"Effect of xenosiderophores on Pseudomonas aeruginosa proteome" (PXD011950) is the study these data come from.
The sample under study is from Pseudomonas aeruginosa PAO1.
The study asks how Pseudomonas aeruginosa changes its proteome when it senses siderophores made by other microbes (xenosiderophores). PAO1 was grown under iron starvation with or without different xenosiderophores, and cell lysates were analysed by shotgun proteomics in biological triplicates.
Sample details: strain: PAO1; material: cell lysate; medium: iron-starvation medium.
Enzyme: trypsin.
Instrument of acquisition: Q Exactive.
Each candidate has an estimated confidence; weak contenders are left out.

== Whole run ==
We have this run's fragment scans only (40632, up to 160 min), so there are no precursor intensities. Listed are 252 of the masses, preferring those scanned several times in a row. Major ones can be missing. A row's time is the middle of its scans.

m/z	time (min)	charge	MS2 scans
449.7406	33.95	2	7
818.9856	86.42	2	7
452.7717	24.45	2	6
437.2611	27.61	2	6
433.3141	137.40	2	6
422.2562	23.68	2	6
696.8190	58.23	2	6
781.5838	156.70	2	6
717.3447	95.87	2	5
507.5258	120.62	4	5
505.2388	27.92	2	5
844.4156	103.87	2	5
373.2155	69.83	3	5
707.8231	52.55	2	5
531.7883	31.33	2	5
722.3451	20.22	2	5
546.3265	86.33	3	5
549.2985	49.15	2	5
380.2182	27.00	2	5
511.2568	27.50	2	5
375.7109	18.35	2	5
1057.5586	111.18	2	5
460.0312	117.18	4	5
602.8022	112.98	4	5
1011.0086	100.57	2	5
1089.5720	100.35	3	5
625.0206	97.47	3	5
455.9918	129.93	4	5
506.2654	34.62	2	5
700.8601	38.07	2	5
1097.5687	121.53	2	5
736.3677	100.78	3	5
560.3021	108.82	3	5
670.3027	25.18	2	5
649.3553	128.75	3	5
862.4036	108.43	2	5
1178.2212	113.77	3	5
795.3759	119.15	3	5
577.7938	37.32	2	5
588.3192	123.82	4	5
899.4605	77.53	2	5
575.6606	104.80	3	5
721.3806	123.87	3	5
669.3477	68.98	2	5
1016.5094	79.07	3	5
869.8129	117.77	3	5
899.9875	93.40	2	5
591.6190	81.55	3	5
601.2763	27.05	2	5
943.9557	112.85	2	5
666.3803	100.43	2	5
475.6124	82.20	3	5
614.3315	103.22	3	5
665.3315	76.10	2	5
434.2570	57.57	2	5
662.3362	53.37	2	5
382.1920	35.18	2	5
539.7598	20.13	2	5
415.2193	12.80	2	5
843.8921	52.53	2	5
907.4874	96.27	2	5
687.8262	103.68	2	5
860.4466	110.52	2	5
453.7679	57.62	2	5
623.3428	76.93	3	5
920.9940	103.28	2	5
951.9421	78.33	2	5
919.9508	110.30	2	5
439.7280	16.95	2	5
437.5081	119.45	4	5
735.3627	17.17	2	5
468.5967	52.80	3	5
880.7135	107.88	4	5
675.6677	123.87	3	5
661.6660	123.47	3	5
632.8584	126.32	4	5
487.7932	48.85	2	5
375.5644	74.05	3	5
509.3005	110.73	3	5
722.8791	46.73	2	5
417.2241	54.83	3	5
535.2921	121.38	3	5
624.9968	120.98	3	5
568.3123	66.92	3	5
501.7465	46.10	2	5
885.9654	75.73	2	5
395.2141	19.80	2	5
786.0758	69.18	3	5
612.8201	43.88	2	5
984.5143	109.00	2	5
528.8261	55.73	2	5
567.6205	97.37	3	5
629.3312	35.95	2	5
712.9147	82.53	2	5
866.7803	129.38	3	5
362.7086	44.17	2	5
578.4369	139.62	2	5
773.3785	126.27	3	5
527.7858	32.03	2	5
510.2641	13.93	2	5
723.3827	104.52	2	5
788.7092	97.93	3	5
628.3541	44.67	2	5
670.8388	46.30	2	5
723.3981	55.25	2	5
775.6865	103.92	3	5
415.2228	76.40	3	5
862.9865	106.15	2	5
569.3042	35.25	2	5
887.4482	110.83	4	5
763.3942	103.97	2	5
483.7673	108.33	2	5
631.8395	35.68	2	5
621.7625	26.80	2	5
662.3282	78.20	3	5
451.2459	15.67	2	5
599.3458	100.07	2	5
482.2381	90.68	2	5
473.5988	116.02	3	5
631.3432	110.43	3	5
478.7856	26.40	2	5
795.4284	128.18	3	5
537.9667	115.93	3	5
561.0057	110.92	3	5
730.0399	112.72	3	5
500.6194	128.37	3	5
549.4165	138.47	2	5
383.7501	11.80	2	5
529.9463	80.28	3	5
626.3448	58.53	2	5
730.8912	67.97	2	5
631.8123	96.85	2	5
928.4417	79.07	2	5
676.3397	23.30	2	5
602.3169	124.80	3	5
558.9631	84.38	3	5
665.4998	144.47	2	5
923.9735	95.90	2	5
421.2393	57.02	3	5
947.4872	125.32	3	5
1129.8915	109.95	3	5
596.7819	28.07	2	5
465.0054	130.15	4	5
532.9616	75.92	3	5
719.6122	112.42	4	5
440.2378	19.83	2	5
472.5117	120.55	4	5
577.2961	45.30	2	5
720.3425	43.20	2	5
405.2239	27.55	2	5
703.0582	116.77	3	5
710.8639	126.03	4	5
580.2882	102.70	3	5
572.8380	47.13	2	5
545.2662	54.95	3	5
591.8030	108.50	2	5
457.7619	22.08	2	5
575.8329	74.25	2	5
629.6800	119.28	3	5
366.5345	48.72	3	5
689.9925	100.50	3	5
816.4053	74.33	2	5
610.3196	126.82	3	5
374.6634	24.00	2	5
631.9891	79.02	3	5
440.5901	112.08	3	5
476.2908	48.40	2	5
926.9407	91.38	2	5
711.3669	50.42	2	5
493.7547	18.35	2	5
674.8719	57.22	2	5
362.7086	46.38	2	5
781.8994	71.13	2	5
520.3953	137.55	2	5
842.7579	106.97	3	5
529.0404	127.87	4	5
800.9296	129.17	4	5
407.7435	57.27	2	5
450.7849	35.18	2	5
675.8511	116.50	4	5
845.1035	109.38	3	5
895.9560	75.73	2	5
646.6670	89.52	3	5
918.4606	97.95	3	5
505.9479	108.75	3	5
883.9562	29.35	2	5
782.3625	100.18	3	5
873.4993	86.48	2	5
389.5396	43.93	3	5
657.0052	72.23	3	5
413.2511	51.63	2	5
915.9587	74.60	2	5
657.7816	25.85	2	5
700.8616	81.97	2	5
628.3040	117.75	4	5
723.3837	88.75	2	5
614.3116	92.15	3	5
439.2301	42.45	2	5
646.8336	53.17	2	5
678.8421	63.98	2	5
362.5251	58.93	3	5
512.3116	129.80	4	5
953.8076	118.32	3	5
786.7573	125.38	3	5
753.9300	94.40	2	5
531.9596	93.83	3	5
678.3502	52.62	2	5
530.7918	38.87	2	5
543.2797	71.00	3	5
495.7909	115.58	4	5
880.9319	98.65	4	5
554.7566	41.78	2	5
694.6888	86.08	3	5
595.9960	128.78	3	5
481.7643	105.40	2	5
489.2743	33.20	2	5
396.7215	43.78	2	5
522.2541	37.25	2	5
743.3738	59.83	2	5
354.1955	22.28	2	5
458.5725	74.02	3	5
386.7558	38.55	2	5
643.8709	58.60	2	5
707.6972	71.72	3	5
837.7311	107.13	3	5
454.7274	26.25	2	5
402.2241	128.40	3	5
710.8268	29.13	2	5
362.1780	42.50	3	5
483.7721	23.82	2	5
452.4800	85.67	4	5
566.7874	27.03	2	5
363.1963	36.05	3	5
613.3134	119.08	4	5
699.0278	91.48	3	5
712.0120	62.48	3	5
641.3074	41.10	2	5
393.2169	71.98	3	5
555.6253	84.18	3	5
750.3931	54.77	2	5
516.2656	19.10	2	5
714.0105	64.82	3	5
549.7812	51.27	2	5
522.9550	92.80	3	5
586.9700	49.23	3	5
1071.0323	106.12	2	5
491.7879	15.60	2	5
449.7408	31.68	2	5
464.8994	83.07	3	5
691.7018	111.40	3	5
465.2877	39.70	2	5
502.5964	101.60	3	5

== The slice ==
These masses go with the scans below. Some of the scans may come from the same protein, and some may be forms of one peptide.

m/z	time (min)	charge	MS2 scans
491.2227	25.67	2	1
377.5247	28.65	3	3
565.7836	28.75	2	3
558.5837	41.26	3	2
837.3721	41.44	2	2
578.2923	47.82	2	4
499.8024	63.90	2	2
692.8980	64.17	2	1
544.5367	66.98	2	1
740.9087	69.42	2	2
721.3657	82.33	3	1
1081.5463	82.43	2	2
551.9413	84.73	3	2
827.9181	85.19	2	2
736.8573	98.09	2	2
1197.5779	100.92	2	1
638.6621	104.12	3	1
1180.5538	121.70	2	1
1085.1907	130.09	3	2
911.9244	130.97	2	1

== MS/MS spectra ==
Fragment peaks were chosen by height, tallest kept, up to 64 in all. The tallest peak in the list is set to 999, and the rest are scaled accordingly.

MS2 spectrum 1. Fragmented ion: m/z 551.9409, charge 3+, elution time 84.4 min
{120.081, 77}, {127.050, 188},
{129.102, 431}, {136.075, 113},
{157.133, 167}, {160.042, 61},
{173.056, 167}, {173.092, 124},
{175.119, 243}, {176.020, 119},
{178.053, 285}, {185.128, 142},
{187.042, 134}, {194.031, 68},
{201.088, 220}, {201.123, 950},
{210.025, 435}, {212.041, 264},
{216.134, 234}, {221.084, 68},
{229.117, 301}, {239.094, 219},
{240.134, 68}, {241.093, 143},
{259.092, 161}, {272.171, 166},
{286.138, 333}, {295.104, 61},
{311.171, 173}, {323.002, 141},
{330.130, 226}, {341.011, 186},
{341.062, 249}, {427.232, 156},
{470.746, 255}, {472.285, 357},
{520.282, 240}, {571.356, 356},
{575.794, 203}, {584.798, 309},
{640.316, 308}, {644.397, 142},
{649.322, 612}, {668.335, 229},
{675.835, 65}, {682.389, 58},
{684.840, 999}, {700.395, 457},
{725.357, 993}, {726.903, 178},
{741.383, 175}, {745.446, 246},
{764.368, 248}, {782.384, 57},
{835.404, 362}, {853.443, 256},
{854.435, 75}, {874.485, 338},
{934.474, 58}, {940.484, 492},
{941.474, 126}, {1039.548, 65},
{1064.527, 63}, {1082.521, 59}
Call: GDLAEEVSKGGSTFTR (prob. 99%)
From: Malate synthase G (glcB, Q9I636)
Peak identities:
- 175.119: y1+ +R
- 668.335: y6+
- 725.357: y7+ +G
- 853.443: y8+ +K
- 427.232: y8++
- 940.484: y9+ +S
- 470.746: y9++
- 1039.548: y10+ +V
- 520.282: y10++
- 584.798: y11++ +E
- 649.322: y12++ +E
- 684.840: y13++ +A
- 741.383: y14++ +L
- 173.056: b2+ +GD
- 286.138: b3+ +L
- 575.794: y11-H2O++
- 640.316: y12-H2O++
- 675.835: y13-H2O++
- 330.130: int AEE
- 120.081: imm. F
Likely co-fragmented peptide: EAGVRPGDAVEVSLPR/3 at m/z 551.30, with b2+ 201.088, y2+ 272.171, y4+ 472.285, y5+ 571.356, y6+ 700.395, b8+ 782.384

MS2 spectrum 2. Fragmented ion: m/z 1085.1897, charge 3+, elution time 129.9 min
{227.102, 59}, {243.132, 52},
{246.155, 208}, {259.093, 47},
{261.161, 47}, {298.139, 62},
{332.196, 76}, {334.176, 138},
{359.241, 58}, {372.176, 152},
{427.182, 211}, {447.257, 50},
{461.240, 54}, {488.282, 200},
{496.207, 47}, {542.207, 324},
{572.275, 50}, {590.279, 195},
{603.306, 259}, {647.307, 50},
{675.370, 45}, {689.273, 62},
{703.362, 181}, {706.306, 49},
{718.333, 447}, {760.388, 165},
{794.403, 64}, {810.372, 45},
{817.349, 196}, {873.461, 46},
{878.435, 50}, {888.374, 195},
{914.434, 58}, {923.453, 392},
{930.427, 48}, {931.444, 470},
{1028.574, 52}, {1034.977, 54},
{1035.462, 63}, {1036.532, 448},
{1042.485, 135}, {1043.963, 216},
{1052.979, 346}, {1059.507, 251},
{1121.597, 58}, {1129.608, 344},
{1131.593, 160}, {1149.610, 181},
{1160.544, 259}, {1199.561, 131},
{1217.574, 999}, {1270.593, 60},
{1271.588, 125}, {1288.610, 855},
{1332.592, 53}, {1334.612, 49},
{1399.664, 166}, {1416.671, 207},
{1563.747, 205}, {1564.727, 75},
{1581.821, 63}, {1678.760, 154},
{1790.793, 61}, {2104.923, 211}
Call: AFLEEIGYLLPEAEDFQAGTQNVDDEIAR (prob. 99%)
From: Malate synthase G (glcB, Q9I636)
Peak identities:
- 246.155: y2+ +AR
- 359.241: y3+ +I
- 488.282: y4+ +E
- 603.306: y5+ +D
- 718.333: y6+ +D
- 931.444: y8+ +NV
- 1059.507: y9+ +Q
- 1160.544: y10+ +T
- 1217.574: y11+ +G
- 1288.610: y12+ +A
- 1416.671: y13+ +Q
- 1563.747: y14+ +F
- 1678.760: y15+ +D
- 2104.923: y19+
- 1052.979: y19++
- 332.196: b3+ +AFL
- 461.240: b4+ +E
- 590.279: b5+ +E
- 703.362: b6+ +I
- 760.388: b7+ +G
- 923.453: b8+ +Y
- 1036.532: b9+ +L
- 1149.610: b10+ +L
- 914.434: y8-NH3+
- 1042.485: y9-NH3+
- 1199.561: y11-H2O+
- 1270.593: y12-H2O+
- 1271.588: y12-NH3+
- 1399.664: y13-NH3+
- 1790.793: y16-NH3+
- 1043.963: y19-H2O++
- 572.275: b5-H2O+
- 1131.593: b10-H2O+
- 675.370: a6+
- 227.102: int PE
- 243.132: int LE
- 259.093: int EE
- 261.161: int FL
- 298.139: int PEA
- 334.176: int IGY
- 372.176: int LEE
- 427.182: int PEAE
- 447.257: int IGYL
- 542.207: int PEAED
- 689.273: int PEAEDF

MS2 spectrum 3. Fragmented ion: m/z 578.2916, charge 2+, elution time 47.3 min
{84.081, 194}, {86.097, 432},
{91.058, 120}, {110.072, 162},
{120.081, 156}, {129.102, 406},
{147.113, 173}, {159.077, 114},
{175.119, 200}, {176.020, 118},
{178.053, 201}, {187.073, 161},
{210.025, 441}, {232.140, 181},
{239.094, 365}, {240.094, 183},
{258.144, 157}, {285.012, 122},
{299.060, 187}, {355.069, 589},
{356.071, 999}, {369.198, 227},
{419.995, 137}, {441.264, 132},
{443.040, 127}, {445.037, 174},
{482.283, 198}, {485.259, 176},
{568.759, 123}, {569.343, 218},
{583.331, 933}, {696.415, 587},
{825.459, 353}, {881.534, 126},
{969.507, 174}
Call: ADGSELTLHGR (prob. 99%)
From: Malate synthase G (glcB, Q9I636)
Peak identities:
- 175.119: y1+ +R
- 232.140: y2+ +G
- 369.198: y3+ +H
- 482.283: y4+ +L
- 583.331: y5+ +T
- 696.415: y6+ +L
- 825.459: y7+ +E
- 969.507: y9+ +GS
- 485.259: y9++
- 187.073: b2+ +AD
- 159.077: a2+
- 86.097: imm. L/I
- 110.072: imm. H

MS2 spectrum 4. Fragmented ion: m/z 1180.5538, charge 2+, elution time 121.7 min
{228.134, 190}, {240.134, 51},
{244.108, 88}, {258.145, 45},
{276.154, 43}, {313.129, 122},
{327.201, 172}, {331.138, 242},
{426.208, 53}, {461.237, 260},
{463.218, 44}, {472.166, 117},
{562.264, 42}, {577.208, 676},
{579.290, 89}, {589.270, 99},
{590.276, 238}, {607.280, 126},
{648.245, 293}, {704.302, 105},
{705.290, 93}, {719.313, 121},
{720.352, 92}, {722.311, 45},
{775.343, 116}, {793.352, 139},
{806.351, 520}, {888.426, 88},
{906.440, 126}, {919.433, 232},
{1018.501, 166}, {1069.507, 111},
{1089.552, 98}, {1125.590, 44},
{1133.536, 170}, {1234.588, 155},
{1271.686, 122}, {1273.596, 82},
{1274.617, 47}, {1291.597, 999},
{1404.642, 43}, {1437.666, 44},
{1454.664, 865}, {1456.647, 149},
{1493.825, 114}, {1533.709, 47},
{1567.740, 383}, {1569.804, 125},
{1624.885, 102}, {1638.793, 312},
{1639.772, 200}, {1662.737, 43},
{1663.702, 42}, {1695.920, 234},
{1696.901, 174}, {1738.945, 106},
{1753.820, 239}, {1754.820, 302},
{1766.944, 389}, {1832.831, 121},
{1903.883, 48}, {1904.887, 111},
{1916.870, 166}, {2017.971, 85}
Call: WGSLYDALYGTDVISEEGGAEK (prob. 98%)
From: Malate synthase G (glcB, Q9I636)
Peak identities:
- 276.154: y2+ +EK
- 461.237: y5+ +GGA
- 590.276: y6+ +E
- 719.313: y7+ +E
- 806.351: y8+ +S
- 919.433: y9+ +I
- 1018.501: y10+ +V
- 1133.536: y11+ +D
- 1234.588: y12+ +T
- 1291.597: y13+ +G
- 1454.664: y14+ +Y
- 1567.740: y15+ +L
- 1638.793: y16+ +A
- 1753.820: y17+ +D
- 1916.870: y18+ +Y
- 244.108: b2+ +WG
- 331.138: b3+ +S
- 607.280: b5+ +LY
- 722.311: b6+ +D
- 793.352: b7+ +A
- 906.440: b8+ +L
- 1069.507: b9+ +Y
- 258.145: y2-H2O+
- 1273.596: y13-H2O+
- 313.129: b3-H2O+
- 426.208: b4-H2O+
- 589.270: b5-H2O+
- 704.302: b6-H2O+
- 775.343: b7-H2O+
- 888.426: b8-H2O+
- 579.290: a5+
- 463.218: int LYDA
- 1754.820: y17+ isotope

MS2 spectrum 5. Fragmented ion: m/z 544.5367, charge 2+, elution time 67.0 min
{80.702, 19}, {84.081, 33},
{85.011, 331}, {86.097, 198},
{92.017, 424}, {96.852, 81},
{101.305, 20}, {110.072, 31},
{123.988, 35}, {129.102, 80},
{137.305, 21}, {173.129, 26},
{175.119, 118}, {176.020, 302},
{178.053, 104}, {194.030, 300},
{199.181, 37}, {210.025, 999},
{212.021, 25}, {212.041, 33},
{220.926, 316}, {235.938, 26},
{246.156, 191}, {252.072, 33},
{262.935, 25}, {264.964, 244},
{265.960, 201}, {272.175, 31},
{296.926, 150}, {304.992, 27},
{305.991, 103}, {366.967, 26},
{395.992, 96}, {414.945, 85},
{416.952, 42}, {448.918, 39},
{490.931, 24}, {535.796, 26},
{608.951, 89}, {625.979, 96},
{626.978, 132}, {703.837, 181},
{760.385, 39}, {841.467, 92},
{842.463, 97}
Call: no reliable match

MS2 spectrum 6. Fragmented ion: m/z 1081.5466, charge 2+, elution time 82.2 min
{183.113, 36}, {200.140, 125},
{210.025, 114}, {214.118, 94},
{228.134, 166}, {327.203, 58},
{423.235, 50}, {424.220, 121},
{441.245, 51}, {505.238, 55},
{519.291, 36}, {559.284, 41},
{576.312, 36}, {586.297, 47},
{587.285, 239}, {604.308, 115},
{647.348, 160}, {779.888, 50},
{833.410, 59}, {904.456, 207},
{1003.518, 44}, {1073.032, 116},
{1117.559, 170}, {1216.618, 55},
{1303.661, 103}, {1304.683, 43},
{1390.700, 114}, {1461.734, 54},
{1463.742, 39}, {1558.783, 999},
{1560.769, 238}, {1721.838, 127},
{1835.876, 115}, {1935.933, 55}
Call: QVVNYPASSVNVAADQATTAR (prob. 99%)
From: DUF2135 domain-containing protein (PA4487, Q9HVT4)
Peak identities:
- 519.291: y5+
- 647.348: y6+ +Q
- 833.410: y8+ +AD
- 904.456: y9+ +A
- 1003.518: y10+ +V
- 1117.559: y11+ +N
- 559.284: y11++
- 1216.618: y12+ +V
- 1303.661: y13+ +S
- 1390.700: y14+ +S
- 1461.734: y15+ +A
- 1558.783: y16+ +P
- 779.888: y16++
- 1721.838: y17+ +Y
- 1835.876: y18+ +N
- 228.134: b2+ +QV
- 327.203: b3+ +V
- 441.245: b4+ +N
- 604.308: b5+ +Y
- 423.235: b4-H2O+
- 424.220: b4-NH3+
- 586.297: b5-H2O+
- 587.285: b5-NH3+
- 200.140: a2+
- 576.312: a5+
- 1073.032: precursor-NH3++
- 214.118: int VN

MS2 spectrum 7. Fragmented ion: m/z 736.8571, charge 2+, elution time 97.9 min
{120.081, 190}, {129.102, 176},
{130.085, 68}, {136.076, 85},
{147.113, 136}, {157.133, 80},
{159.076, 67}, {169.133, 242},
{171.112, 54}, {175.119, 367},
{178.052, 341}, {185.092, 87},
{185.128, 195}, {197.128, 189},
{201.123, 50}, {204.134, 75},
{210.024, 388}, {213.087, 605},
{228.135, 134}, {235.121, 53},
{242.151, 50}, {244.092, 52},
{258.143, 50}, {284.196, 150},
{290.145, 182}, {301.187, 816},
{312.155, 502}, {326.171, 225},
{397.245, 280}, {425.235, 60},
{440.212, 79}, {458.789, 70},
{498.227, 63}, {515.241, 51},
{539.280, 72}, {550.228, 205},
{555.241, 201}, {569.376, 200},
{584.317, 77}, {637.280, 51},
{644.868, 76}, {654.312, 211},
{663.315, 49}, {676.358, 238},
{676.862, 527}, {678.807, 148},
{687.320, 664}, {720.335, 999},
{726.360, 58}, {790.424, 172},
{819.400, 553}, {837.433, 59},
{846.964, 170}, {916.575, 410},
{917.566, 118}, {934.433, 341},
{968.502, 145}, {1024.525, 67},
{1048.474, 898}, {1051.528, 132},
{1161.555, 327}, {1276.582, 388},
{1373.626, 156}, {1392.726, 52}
Call: VPDINDVGLMEDR (prob. 99%)
From: Malate synthase G (glcB, Q9I636)
Peak identities:
- 175.119: y1+ +R
- 290.145: y2+ +D
- 550.228: y4+ +ME
- 663.315: y5+ +L
- 720.335: y6+ +G
- 819.400: y7+ +V
- 934.433: y8+ +D
- 1048.474: y9+ +N
- 1161.555: y10+ +I
- 1276.582: y11+ +D
- 1373.626: y12+ +P
- 687.320: y12++
- 197.128: b2+ +VP
- 312.155: b3+ +D
- 425.235: b4+ +I
- 539.280: b5+ +N
- 654.312: b6+ +D
- 678.807: y12-NH3++
- 637.280: b6-NH3+
- 169.133: a2+
- 397.245: a4+
- 171.112: int GL
- 185.092: int PD-CO
- 213.087: int PD
- 228.135: int IN
- 326.171: int PDI
- 440.212: int PDIN
- 555.241: int PDIND

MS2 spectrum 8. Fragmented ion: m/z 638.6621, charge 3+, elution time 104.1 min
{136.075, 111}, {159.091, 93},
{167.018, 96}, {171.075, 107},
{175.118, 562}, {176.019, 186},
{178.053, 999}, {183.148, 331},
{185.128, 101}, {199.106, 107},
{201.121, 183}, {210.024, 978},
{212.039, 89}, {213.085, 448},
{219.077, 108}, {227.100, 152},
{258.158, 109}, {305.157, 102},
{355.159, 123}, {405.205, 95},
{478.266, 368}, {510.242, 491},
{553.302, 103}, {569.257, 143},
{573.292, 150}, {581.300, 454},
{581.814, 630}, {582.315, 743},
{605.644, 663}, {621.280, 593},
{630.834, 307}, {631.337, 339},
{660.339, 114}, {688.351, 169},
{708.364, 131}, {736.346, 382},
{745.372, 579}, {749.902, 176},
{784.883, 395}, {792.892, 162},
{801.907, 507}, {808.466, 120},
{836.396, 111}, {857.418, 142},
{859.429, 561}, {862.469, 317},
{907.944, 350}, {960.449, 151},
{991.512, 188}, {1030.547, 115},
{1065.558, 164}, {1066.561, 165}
Relative to scan 7, the neutral mass is about 441.26 Da heavier. Shared peaks include that scan's y1+. Moved by the same mass, divided by the ion's charge: scan 7's y4+ to 991.512 (y8+ here), y12++ to 907.944 (y16++ here).
Call: VPDINDVGLMEDRATLR (prob. 99%)
From: Malate synthase G (glcB, Q9I636)
Peak identities:
- 175.118: y1+ +R
- 991.512: y8+
- 581.300: y10++ +GL
- 630.834: y11++ +V
- 688.351: y12++ +D
- 745.372: y13++ +N
- 801.907: y14++ +I
- 859.429: y15++ +D
- 907.944: y16++ +P
- 736.346: b7-NH3+
- 631.337: y11++ isotope

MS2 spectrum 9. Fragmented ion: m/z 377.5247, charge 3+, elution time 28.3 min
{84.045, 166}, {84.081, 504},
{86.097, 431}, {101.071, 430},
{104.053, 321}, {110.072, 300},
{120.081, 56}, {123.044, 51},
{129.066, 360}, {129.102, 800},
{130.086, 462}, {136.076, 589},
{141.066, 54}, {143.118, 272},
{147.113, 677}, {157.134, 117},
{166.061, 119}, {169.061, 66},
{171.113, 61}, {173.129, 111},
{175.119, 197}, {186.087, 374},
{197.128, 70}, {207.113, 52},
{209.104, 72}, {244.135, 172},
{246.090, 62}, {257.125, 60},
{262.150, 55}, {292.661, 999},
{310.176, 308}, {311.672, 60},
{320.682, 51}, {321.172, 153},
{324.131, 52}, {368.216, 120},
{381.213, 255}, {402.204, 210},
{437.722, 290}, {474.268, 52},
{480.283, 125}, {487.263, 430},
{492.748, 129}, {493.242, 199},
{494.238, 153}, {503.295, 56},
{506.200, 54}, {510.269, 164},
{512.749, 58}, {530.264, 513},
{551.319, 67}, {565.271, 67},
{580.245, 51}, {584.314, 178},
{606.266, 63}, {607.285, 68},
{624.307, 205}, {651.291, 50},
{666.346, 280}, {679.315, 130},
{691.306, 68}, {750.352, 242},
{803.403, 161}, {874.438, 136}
Call: AGQAHDAVAYK (prob. 99%)
From: Malate synthase G (glcB, Q9I636)
Peak identities:
- 147.113: y1+ +K
- 310.176: y2+ +Y
- 381.213: y3+ +A
- 480.283: y4+ +V
- 551.319: y5+ +A
- 666.346: y6+ +D
- 803.403: y7+ +H
- 402.204: y7++
- 874.438: y8+ +A
- 437.722: y8++
- 530.264: y10++ +GQ
- 129.066: b2+ +AG
- 257.125: b3+ +Q
- 580.245: b6+ +AHD
- 651.291: b7+ +A
- 750.352: b8+ +V
- 129.102: y1-H2O+
- 130.086: y1-NH3+
- 492.748: y9-H2O++
- 493.242: y9-NH3++
- 101.071: a2+
- 143.118: int AV-CO
- 171.113: int AV
- 186.087: int GQ
- 209.104: int AH
- 324.131: int AHD
- 84.045: imm. Q-NH3
- 84.081: imm. K-NH3
- 110.072: imm. H
- 136.076: imm. Y

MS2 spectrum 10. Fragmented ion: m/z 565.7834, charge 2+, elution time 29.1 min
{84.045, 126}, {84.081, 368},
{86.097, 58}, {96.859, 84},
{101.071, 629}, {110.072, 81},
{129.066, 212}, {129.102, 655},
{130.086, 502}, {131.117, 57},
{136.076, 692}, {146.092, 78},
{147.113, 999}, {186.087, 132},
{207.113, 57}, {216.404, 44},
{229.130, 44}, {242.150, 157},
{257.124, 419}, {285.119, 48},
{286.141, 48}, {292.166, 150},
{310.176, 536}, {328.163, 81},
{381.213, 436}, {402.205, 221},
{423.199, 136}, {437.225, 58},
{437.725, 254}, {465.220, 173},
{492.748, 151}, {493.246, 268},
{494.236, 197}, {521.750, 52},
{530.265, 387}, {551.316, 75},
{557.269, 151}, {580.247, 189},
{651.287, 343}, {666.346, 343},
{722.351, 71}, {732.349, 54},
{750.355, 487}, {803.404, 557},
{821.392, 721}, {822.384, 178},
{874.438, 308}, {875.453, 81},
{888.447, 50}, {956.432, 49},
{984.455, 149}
The same neutral mass as scan 9, at another charge. Recurring here: that scan's y3+, y5+, y6+, y7+, y7++, y8+, y8++ and y10++.
Call: AGQAHDAVAYK (prob. 99%)
From: Malate synthase G (glcB, Q9I636)
Peak identities:
- 147.113: y1+ +K
- 310.176: y2+ +Y
- 381.213: y3+ +A
- 551.316: y5+ +AV
- 666.346: y6+ +D
- 803.404: y7+ +H
- 402.205: y7++
- 874.438: y8+ +A
- 437.725: y8++
- 530.265: y10++ +GQ
- 129.066: b2+ +AG
- 257.124: b3+ +Q
- 328.163: b4+ +A
- 465.220: b5+ +H
- 580.247: b6+ +D
- 651.287: b7+ +A
- 750.355: b8+ +V
- 821.392: b9+ +A
- 984.455: b10+ +Y
- 129.102: y1-H2O+
- 130.086: y1-NH3+
- 292.166: y2-H2O+
- 492.748: y9-H2O++
- 521.750: y10-NH3++
- 732.349: b8-H2O+
- 101.071: a2+
- 229.130: a3+
- 437.225: a5+
- 557.269: precursor-NH3++
- 186.087: int GQ
- 242.150: int AVA
- 286.141: int DAV
- 423.199: int HDAV
- 84.045: imm. Q-NH3
- 84.081: imm. K-NH3
- 110.072: imm. H
- 136.076: imm. Y

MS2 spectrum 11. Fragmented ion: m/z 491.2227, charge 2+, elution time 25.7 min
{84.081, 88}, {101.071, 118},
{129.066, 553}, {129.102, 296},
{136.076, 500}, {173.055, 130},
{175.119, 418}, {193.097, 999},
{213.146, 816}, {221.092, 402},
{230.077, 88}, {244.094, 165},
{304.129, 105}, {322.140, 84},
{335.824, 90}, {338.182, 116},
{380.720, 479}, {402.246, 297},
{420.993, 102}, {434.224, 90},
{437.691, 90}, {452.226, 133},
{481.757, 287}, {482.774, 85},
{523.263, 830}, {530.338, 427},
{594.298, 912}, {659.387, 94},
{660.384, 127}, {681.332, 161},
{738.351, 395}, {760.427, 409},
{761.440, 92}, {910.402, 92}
Call: AGDGSAANYR (prob. 99%)
From: DUF2135 domain-containing protein (PA4487, Q9HVT4)
Peak identities:
- 175.119: y1+ +R
- 338.182: y2+ +Y
- 452.226: y3+ +N
- 523.263: y4+ +A
- 594.298: y5+ +A
- 681.332: y6+ +S
- 738.351: y7+ +G
- 910.402: y9+ +GD
- 129.066: b2+ +AG
- 244.094: b3+ +D
- 101.071: a2+
- 173.055: int GD
- 230.077: int GDG
- 136.076: imm. Y

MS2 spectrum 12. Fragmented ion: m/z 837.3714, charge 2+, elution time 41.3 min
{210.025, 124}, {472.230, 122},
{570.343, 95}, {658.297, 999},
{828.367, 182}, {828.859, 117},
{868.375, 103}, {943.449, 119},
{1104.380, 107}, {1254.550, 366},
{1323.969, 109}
Call: VGSDGAEDEEDARAPR (prob. 60%)
From: Oligopeptide transporter, OPT family (PA3934, Q9HX82), if the peptide is right
Peak identities:
- 570.343: y5+
- 943.449: y8+ +EED
- 472.230: y8++
- 658.297: y12++
- 1104.380: b11+
- 828.367: precursor-H2O++
- 828.859: precursor-NH3++

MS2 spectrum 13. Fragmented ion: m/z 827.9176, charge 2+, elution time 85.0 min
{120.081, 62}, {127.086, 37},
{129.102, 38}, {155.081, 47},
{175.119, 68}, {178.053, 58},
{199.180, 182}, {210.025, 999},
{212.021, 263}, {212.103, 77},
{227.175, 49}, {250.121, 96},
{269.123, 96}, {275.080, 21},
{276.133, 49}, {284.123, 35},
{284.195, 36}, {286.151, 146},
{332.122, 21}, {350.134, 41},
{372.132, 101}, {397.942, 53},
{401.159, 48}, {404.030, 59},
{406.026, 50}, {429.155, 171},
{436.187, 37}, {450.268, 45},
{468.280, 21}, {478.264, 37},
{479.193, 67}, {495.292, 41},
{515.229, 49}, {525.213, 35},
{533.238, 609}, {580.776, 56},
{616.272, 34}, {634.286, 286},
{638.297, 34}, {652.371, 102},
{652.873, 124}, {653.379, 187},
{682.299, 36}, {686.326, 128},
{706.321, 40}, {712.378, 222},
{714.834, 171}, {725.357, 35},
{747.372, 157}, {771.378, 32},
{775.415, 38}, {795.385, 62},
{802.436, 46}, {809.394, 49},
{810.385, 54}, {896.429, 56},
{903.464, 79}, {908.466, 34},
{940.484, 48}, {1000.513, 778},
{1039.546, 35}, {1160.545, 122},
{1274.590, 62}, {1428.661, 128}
Call: GDLAEEVSKGGSTFTR at M+1 (prob. 40%)
From: Malate synthase G (glcB, Q9I636), if the peptide is right
Peak identities:
- 175.119: y1+ +R
- 725.357: y7+
- 940.484: y9+ +SK
- 1039.546: y10+ +V
- 120.081: imm. F

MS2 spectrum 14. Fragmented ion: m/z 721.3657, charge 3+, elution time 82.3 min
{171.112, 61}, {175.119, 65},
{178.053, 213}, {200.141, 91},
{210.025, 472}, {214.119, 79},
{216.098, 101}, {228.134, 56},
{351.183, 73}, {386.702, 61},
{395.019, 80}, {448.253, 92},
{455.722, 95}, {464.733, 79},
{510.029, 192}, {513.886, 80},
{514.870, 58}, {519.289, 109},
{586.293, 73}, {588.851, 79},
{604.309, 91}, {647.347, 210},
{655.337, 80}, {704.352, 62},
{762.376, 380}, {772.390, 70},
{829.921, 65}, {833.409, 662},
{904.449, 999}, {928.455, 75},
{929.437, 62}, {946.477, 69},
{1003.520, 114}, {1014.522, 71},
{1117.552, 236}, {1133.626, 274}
The same neutral mass as scan 6, at another charge and at about the same time. Recurring here: that scan's b2+, b5+, y5+, y6+, y8+, y9+, y10+ and y11+.
Call: QVVNYPASSVNVAADQATTAR (prob. 99%)
From: DUF2135 domain-containing protein (PA4487, Q9HVT4)
Peak identities:
- 175.119: y1+ +R
- 448.253: y4+ +TTA
- 519.289: y5+ +A
- 647.347: y6+ +Q
- 762.376: y7+ +D
- 833.409: y8+ +A
- 904.449: y9+ +A
- 1003.520: y10+ +V
- 1117.552: y11+ +N
- 228.134: b2+ +QV
- 604.309: b5+ +VNY
- 772.390: b7+ +PA
- 946.477: b9+ +SS
- 586.293: b5-H2O+
- 928.455: b9-H2O+
- 929.437: b9-NH3+
- 200.141: a2+
- 171.112: int VA
- 214.119: int VN

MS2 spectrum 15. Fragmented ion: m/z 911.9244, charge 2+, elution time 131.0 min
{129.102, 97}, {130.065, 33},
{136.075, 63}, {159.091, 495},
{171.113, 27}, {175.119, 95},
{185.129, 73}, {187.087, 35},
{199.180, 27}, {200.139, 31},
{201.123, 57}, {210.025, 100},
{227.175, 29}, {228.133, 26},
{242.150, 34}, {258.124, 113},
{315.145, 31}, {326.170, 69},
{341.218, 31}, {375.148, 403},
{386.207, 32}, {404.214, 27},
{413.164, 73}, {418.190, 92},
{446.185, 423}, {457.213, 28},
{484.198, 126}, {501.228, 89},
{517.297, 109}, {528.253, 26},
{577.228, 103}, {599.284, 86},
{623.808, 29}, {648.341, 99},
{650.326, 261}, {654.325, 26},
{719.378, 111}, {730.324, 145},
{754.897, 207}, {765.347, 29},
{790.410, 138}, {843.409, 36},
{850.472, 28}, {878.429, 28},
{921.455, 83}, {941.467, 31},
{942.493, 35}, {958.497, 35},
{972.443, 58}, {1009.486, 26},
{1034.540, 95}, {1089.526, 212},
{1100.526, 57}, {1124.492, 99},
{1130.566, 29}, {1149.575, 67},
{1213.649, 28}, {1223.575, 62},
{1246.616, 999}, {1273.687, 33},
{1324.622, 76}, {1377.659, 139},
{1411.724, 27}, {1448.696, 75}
Call: GMWAMPDLMAAMLEQK (prob. 99%)
From: Malate synthase G (glcB, Q9I636)
Peak identities:
- 404.214: y3+ +EQK
- 517.297: y4+ +L
- 648.341: y5+ +M
- 719.378: y6+ +A
- 790.410: y7+ +A
- 921.455: y8+ +M
- 1034.540: y9+ +L
- 1149.575: y10+ +D
- 1246.616: y11+ +P
- 623.808: y11++
- 1377.659: y12+ +M
- 1448.696: y13+ +A
- 375.148: b3+ +GMW
- 446.185: b4+ +A
- 577.228: b5+ +M
- 129.102: y1-H2O+
- 386.207: y3-H2O+
- 418.190: a4+
- 258.124: int WA
- 326.170: int PDL
- 457.213: int MPDL
- 528.253: int PDLMA
- 599.284: int PDLMAA
- 159.091: imm. W

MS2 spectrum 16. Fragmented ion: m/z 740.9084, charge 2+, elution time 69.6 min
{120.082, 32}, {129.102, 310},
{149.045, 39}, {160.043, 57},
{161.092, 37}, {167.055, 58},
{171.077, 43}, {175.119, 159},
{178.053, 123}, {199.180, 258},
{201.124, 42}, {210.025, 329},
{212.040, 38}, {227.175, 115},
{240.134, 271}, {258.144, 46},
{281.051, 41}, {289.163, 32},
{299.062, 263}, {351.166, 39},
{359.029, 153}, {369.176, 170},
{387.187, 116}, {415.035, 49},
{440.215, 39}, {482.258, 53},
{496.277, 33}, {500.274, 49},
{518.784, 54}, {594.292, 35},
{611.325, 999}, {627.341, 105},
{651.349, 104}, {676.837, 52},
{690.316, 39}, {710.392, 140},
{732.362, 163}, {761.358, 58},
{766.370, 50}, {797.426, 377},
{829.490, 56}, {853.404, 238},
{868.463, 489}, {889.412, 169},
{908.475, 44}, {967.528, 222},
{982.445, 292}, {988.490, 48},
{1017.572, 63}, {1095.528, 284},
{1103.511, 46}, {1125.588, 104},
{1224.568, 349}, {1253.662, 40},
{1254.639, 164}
Call: LIEGTVASVPPQGGR (prob. 99%)
From: ATP-dependent Clp protease ATP-binding subunit ClpX (clpX, Q9I2U0)
Peak identities:
- 175.119: y1+ +R
- 289.163: y3+ +GG
- 611.325: y6+ +PPQ
- 710.392: y7+ +V
- 797.426: y8+ +S
- 868.463: y9+ +A
- 1125.588: y12+ +GTV
- 1254.639: y13+ +E
- 227.175: b2+ +LI
- 594.292: y6-NH3+
- 496.277: b5-H2O+
- 199.180: a2+
- 201.124: int TV
Likely co-fragmented peptide: EKELESDAELYR/2 at m/z 741.36, with b2+ 258.144, b3+ 387.187, b4+ 500.274, y5+ 651.349, y6+ 766.370, y7+ 853.404, y8+ 982.445, y9+ 1095.528, y10+ 1224.568

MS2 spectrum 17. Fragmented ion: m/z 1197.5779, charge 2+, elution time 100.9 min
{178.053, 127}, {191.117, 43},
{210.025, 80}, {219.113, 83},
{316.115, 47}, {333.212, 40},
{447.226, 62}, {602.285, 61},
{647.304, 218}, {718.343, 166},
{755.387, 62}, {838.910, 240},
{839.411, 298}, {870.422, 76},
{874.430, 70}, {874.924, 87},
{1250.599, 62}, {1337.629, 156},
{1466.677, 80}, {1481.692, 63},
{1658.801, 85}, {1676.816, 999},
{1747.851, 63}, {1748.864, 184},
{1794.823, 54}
Call: AFLDEAAPLESGSHVDATSYSVK (prob. 90%)
From: Malate synthase G (glcB, Q9I636)
Peak identities:
- 333.212: y3+ +SVK
- 755.387: y7+
- 870.422: y8+ +D
- 1250.599: y12+
- 1337.629: y13+ +S
- 1466.677: y14+ +E
- 1676.816: y16+ +PL
- 838.910: y16++
- 1747.851: y17+ +A
- 874.430: y17++
- 219.113: b2+ +AF
- 447.226: b4+ +LD
- 647.304: b6+ +EA
- 718.343: b7+ +A
- 1658.801: y16-H2O+
- 191.117: a2+
- 316.115: int DEA
- 839.411: y16++ isotope
- 874.924: y17++ isotope

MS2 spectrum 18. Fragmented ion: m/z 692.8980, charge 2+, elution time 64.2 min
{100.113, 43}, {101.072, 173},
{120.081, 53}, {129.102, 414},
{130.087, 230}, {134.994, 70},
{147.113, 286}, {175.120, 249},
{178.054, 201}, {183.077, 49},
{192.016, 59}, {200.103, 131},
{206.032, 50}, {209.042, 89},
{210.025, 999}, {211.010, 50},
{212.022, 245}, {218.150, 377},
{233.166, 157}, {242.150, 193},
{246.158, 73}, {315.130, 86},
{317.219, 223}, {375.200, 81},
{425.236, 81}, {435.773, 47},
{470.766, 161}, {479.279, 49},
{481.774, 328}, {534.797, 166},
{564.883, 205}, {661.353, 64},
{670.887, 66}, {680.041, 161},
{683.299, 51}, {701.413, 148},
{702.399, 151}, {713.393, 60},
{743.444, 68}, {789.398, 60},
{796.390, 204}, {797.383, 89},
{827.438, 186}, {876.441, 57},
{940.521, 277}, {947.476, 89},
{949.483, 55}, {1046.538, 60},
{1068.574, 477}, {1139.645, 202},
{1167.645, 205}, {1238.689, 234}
Call: TERVQVGGLQVAK (prob. 99%)
From: Malate synthase G (glcB, Q9I636)
Peak identities:
- 147.113: y1+ +K
- 218.150: y2+ +A
- 317.219: y3+ +V
- 713.393: b6+
- 827.438: b8+ +GG
- 940.521: b9+ +L
- 470.766: b9++
- 1068.574: b10+ +Q
- 534.797: b10++
- 1167.645: b11+ +V
- 1238.689: b12+ +A
- 129.102: y1-H2O+
- 130.087: y1-NH3+
- 101.072: imm. Q

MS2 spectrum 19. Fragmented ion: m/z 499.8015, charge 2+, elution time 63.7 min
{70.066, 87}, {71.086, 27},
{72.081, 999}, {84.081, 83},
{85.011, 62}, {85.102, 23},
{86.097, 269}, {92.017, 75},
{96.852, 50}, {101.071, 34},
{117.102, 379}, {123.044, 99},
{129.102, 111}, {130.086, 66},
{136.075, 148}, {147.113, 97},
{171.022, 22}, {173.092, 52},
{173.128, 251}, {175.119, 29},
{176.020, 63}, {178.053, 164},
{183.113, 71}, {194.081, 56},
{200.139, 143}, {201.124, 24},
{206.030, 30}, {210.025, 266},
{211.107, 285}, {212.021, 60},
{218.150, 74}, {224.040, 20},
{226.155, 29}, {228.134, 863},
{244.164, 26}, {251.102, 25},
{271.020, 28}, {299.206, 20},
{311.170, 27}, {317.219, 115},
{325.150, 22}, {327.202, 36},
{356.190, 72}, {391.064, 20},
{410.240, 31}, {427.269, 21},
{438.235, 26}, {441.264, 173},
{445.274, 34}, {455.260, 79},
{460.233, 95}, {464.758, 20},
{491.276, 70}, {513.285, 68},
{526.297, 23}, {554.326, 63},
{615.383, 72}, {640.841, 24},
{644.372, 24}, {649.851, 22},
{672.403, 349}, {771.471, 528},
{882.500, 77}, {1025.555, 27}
Against scan 18, this peptide measures about 386.19 Da lighter. Shared peaks include that scan's y1+, y2+ and y3+. Moved by the same mass: that scan's b6+ to 327.202 (b3+ here), b9+ to 554.326 (b6+ here).
Call: VQVGGLQVAK (prob. 99%)
From: Malate synthase G (glcB, Q9I636)
Peak identities:
- 147.113: y1+ +K
- 218.150: y2+ +A
- 317.219: y3+ +V
- 445.274: y4+ +Q
- 615.383: y6+ +GL
- 672.403: y7+ +G
- 771.471: y8+ +V
- 228.134: b2+ +VQ
- 327.202: b3+ +V
- 554.326: b6+ +GGL
- 129.102: y1-H2O+
- 130.086: y1-NH3+
- 201.124: y2-NH3+
- 427.269: y4-H2O+
- 882.500: y9-NH3+
- 211.107: b2-NH3+
- 200.139: a2+
- 299.206: a3+
- 356.190: int GGLQ
- 72.081: imm. V
- 84.081: imm. K-NH3
- 86.097: imm. L/I
- 101.071: imm. Q

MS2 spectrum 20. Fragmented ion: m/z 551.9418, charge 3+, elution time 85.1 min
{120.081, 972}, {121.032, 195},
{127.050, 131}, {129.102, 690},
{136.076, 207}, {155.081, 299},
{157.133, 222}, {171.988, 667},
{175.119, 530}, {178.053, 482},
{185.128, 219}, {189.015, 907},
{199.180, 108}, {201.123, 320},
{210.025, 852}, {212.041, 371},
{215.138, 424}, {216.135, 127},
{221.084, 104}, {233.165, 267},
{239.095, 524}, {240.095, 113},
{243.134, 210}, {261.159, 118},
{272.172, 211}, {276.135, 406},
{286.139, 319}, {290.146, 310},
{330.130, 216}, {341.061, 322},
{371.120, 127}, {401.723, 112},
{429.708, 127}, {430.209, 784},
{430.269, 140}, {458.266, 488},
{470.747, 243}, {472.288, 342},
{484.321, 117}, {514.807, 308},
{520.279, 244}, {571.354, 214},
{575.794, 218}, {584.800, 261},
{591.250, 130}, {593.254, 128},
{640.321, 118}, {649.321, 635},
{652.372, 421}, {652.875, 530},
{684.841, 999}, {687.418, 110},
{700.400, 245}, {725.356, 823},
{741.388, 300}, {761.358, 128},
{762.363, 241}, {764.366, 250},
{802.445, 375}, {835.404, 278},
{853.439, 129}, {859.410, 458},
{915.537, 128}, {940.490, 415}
The same precursor as scan 1. Recurring here: scan 1's y7+, y9+, y9++, y10++, y11++, y12++, y13++ and y14++.
Call: GDLAEEVSKGGSTFTR (prob. 99%)
From: Malate synthase G (glcB, Q9I636)
Peak identities:
- 175.119: y1+ +R
- 725.356: y7+
- 940.490: y9+ +SK
- 470.747: y9++
- 520.279: y10++ +V
- 584.800: y11++ +E
- 649.321: y12++ +E
- 684.841: y13++ +A
- 741.388: y14++ +L
- 286.139: b3+ +GDL
- 575.794: y11-H2O++
- 640.321: y12-H2O++
- 330.130: int AEE
- 120.081: imm. F

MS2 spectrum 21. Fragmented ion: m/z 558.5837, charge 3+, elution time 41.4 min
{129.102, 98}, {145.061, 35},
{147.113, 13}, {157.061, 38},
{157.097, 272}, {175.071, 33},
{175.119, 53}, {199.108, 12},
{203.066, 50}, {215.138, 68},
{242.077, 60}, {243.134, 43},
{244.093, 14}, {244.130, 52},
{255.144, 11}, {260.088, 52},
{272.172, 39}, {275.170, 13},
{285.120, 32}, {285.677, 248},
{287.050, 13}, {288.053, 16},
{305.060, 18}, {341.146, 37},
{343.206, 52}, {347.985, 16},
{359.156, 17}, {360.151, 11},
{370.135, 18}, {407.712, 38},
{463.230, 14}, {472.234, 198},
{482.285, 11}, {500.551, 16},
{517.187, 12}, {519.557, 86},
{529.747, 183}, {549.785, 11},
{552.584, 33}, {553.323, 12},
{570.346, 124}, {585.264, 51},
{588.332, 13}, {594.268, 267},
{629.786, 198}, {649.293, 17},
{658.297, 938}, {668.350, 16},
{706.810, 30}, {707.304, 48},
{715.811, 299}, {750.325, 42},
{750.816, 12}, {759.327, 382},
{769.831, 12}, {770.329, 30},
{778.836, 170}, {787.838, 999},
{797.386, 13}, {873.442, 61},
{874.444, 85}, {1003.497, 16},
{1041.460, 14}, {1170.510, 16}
Call: VGSDGAEDEEDARAPR (prob. 99%)
From: Oligopeptide transporter, OPT family (PA3934, Q9HX82)
Peak identities:
- 175.119: y1+ +R
- 272.172: y2+ +P
- 343.206: y3+ +A
- 570.346: y5+ +AR
- 285.677: y5++
- 407.712: y7++ +ED
- 472.234: y8++ +E
- 529.747: y9++ +D
- 594.268: y10++ +E
- 629.786: y11++ +A
- 658.297: y12++ +G
- 715.811: y13++ +D
- 759.327: y14++ +S
- 787.838: y15++ +G
- 157.097: b2+ +VG
- 244.130: b3+ +S
- 359.156: b4+ +D
- 255.144: y2-NH3+
- 482.285: y4-NH3+
- 553.323: y5-NH3+
- 668.350: y6-NH3+
- 797.386: y7-NH3+
- 463.230: y8-H2O++
- 1041.460: y9-NH3+
- 1170.510: y10-NH3+
- 585.264: y10-H2O++
- 649.293: y12-H2O++
- 706.810: y13-H2O++
- 707.304: y13-NH3++
- 750.816: y14-NH3++
- 778.836: y15-H2O++
- 341.146: b4-H2O+
- 129.102: a2+
- 552.584: precursor-H2O+++
- 145.061: int GS
- 175.071: int SD-CO
- 203.066: int SD
- 242.077: int GSD-H2O
- 244.093: int DGA
- 260.088: int GSD

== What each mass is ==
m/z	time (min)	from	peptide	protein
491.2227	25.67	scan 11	AGDGSAANYR	DUF2135 domain-containing protein (Q9HVT4)
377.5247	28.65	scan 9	AGQAHDAVAYK	glcB
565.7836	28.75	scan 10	AGQAHDAVAYK	glcB
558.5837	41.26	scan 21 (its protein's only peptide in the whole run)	VGSDGAEDEEDARAPR	Oligopeptide transporter, OPT family (Q9HX82) (rests on one peptide)
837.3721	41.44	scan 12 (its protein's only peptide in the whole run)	VGSDGAEDEEDARAPR (uncertain)	Oligopeptide transporter, OPT family (Q9HX82), if the peptide is right (rests on one peptide)
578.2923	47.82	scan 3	ADGSELTLHGR	glcB
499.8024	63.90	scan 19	VQVGGLQVAK	glcB
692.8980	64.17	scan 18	TERVQVGGLQVAK	glcB
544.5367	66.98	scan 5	unknown	-
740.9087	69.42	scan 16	LIEGTVASVPPQGGR	clpX
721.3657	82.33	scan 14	QVVNYPASSVNVAADQATTAR	DUF2135 domain-containing protein (Q9HVT4)
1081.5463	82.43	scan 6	QVVNYPASSVNVAADQATTAR	DUF2135 domain-containing protein (Q9HVT4)
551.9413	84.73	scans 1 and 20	GDLAEEVSKGGSTFTR	glcB
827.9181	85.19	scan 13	GDLAEEVSKGGSTFTR at M+1 (only a guess)	glcB, if the peptide is right
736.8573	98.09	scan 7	VPDINDVGLMEDR	glcB
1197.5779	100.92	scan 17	AFLDEAAPLESGSHVDATSYSVK	glcB
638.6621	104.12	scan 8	VPDINDVGLMEDRATLR	glcB
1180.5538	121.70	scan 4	WGSLYDALYGTDVISEEGGAEK	glcB
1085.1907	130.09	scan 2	AFLEEIGYLLPEAEDFQAGTQNVDDEIAR	glcB
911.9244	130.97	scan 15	GMWAMPDLMAAMLEQK	glcB

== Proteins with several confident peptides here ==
- Scans 1, 2, 3, 4, 7, 8, 9, 10, 15, 17, 18, 19 and 20: 11 peptides of Malate synthase G (glcB, Q9I636). These scans cover residues 2-14, 72-111, 135-156, 174-196, 298-313, 324-334, 512-527 and 620-636 of its 725 residues. Scan 13 may belong here too.
- Scans 6, 11 and 14: 2 peptides of DUF2135 domain-containing protein (PA4487, Q9HVT4). These scans cover residues 34-64 of its 263 residues.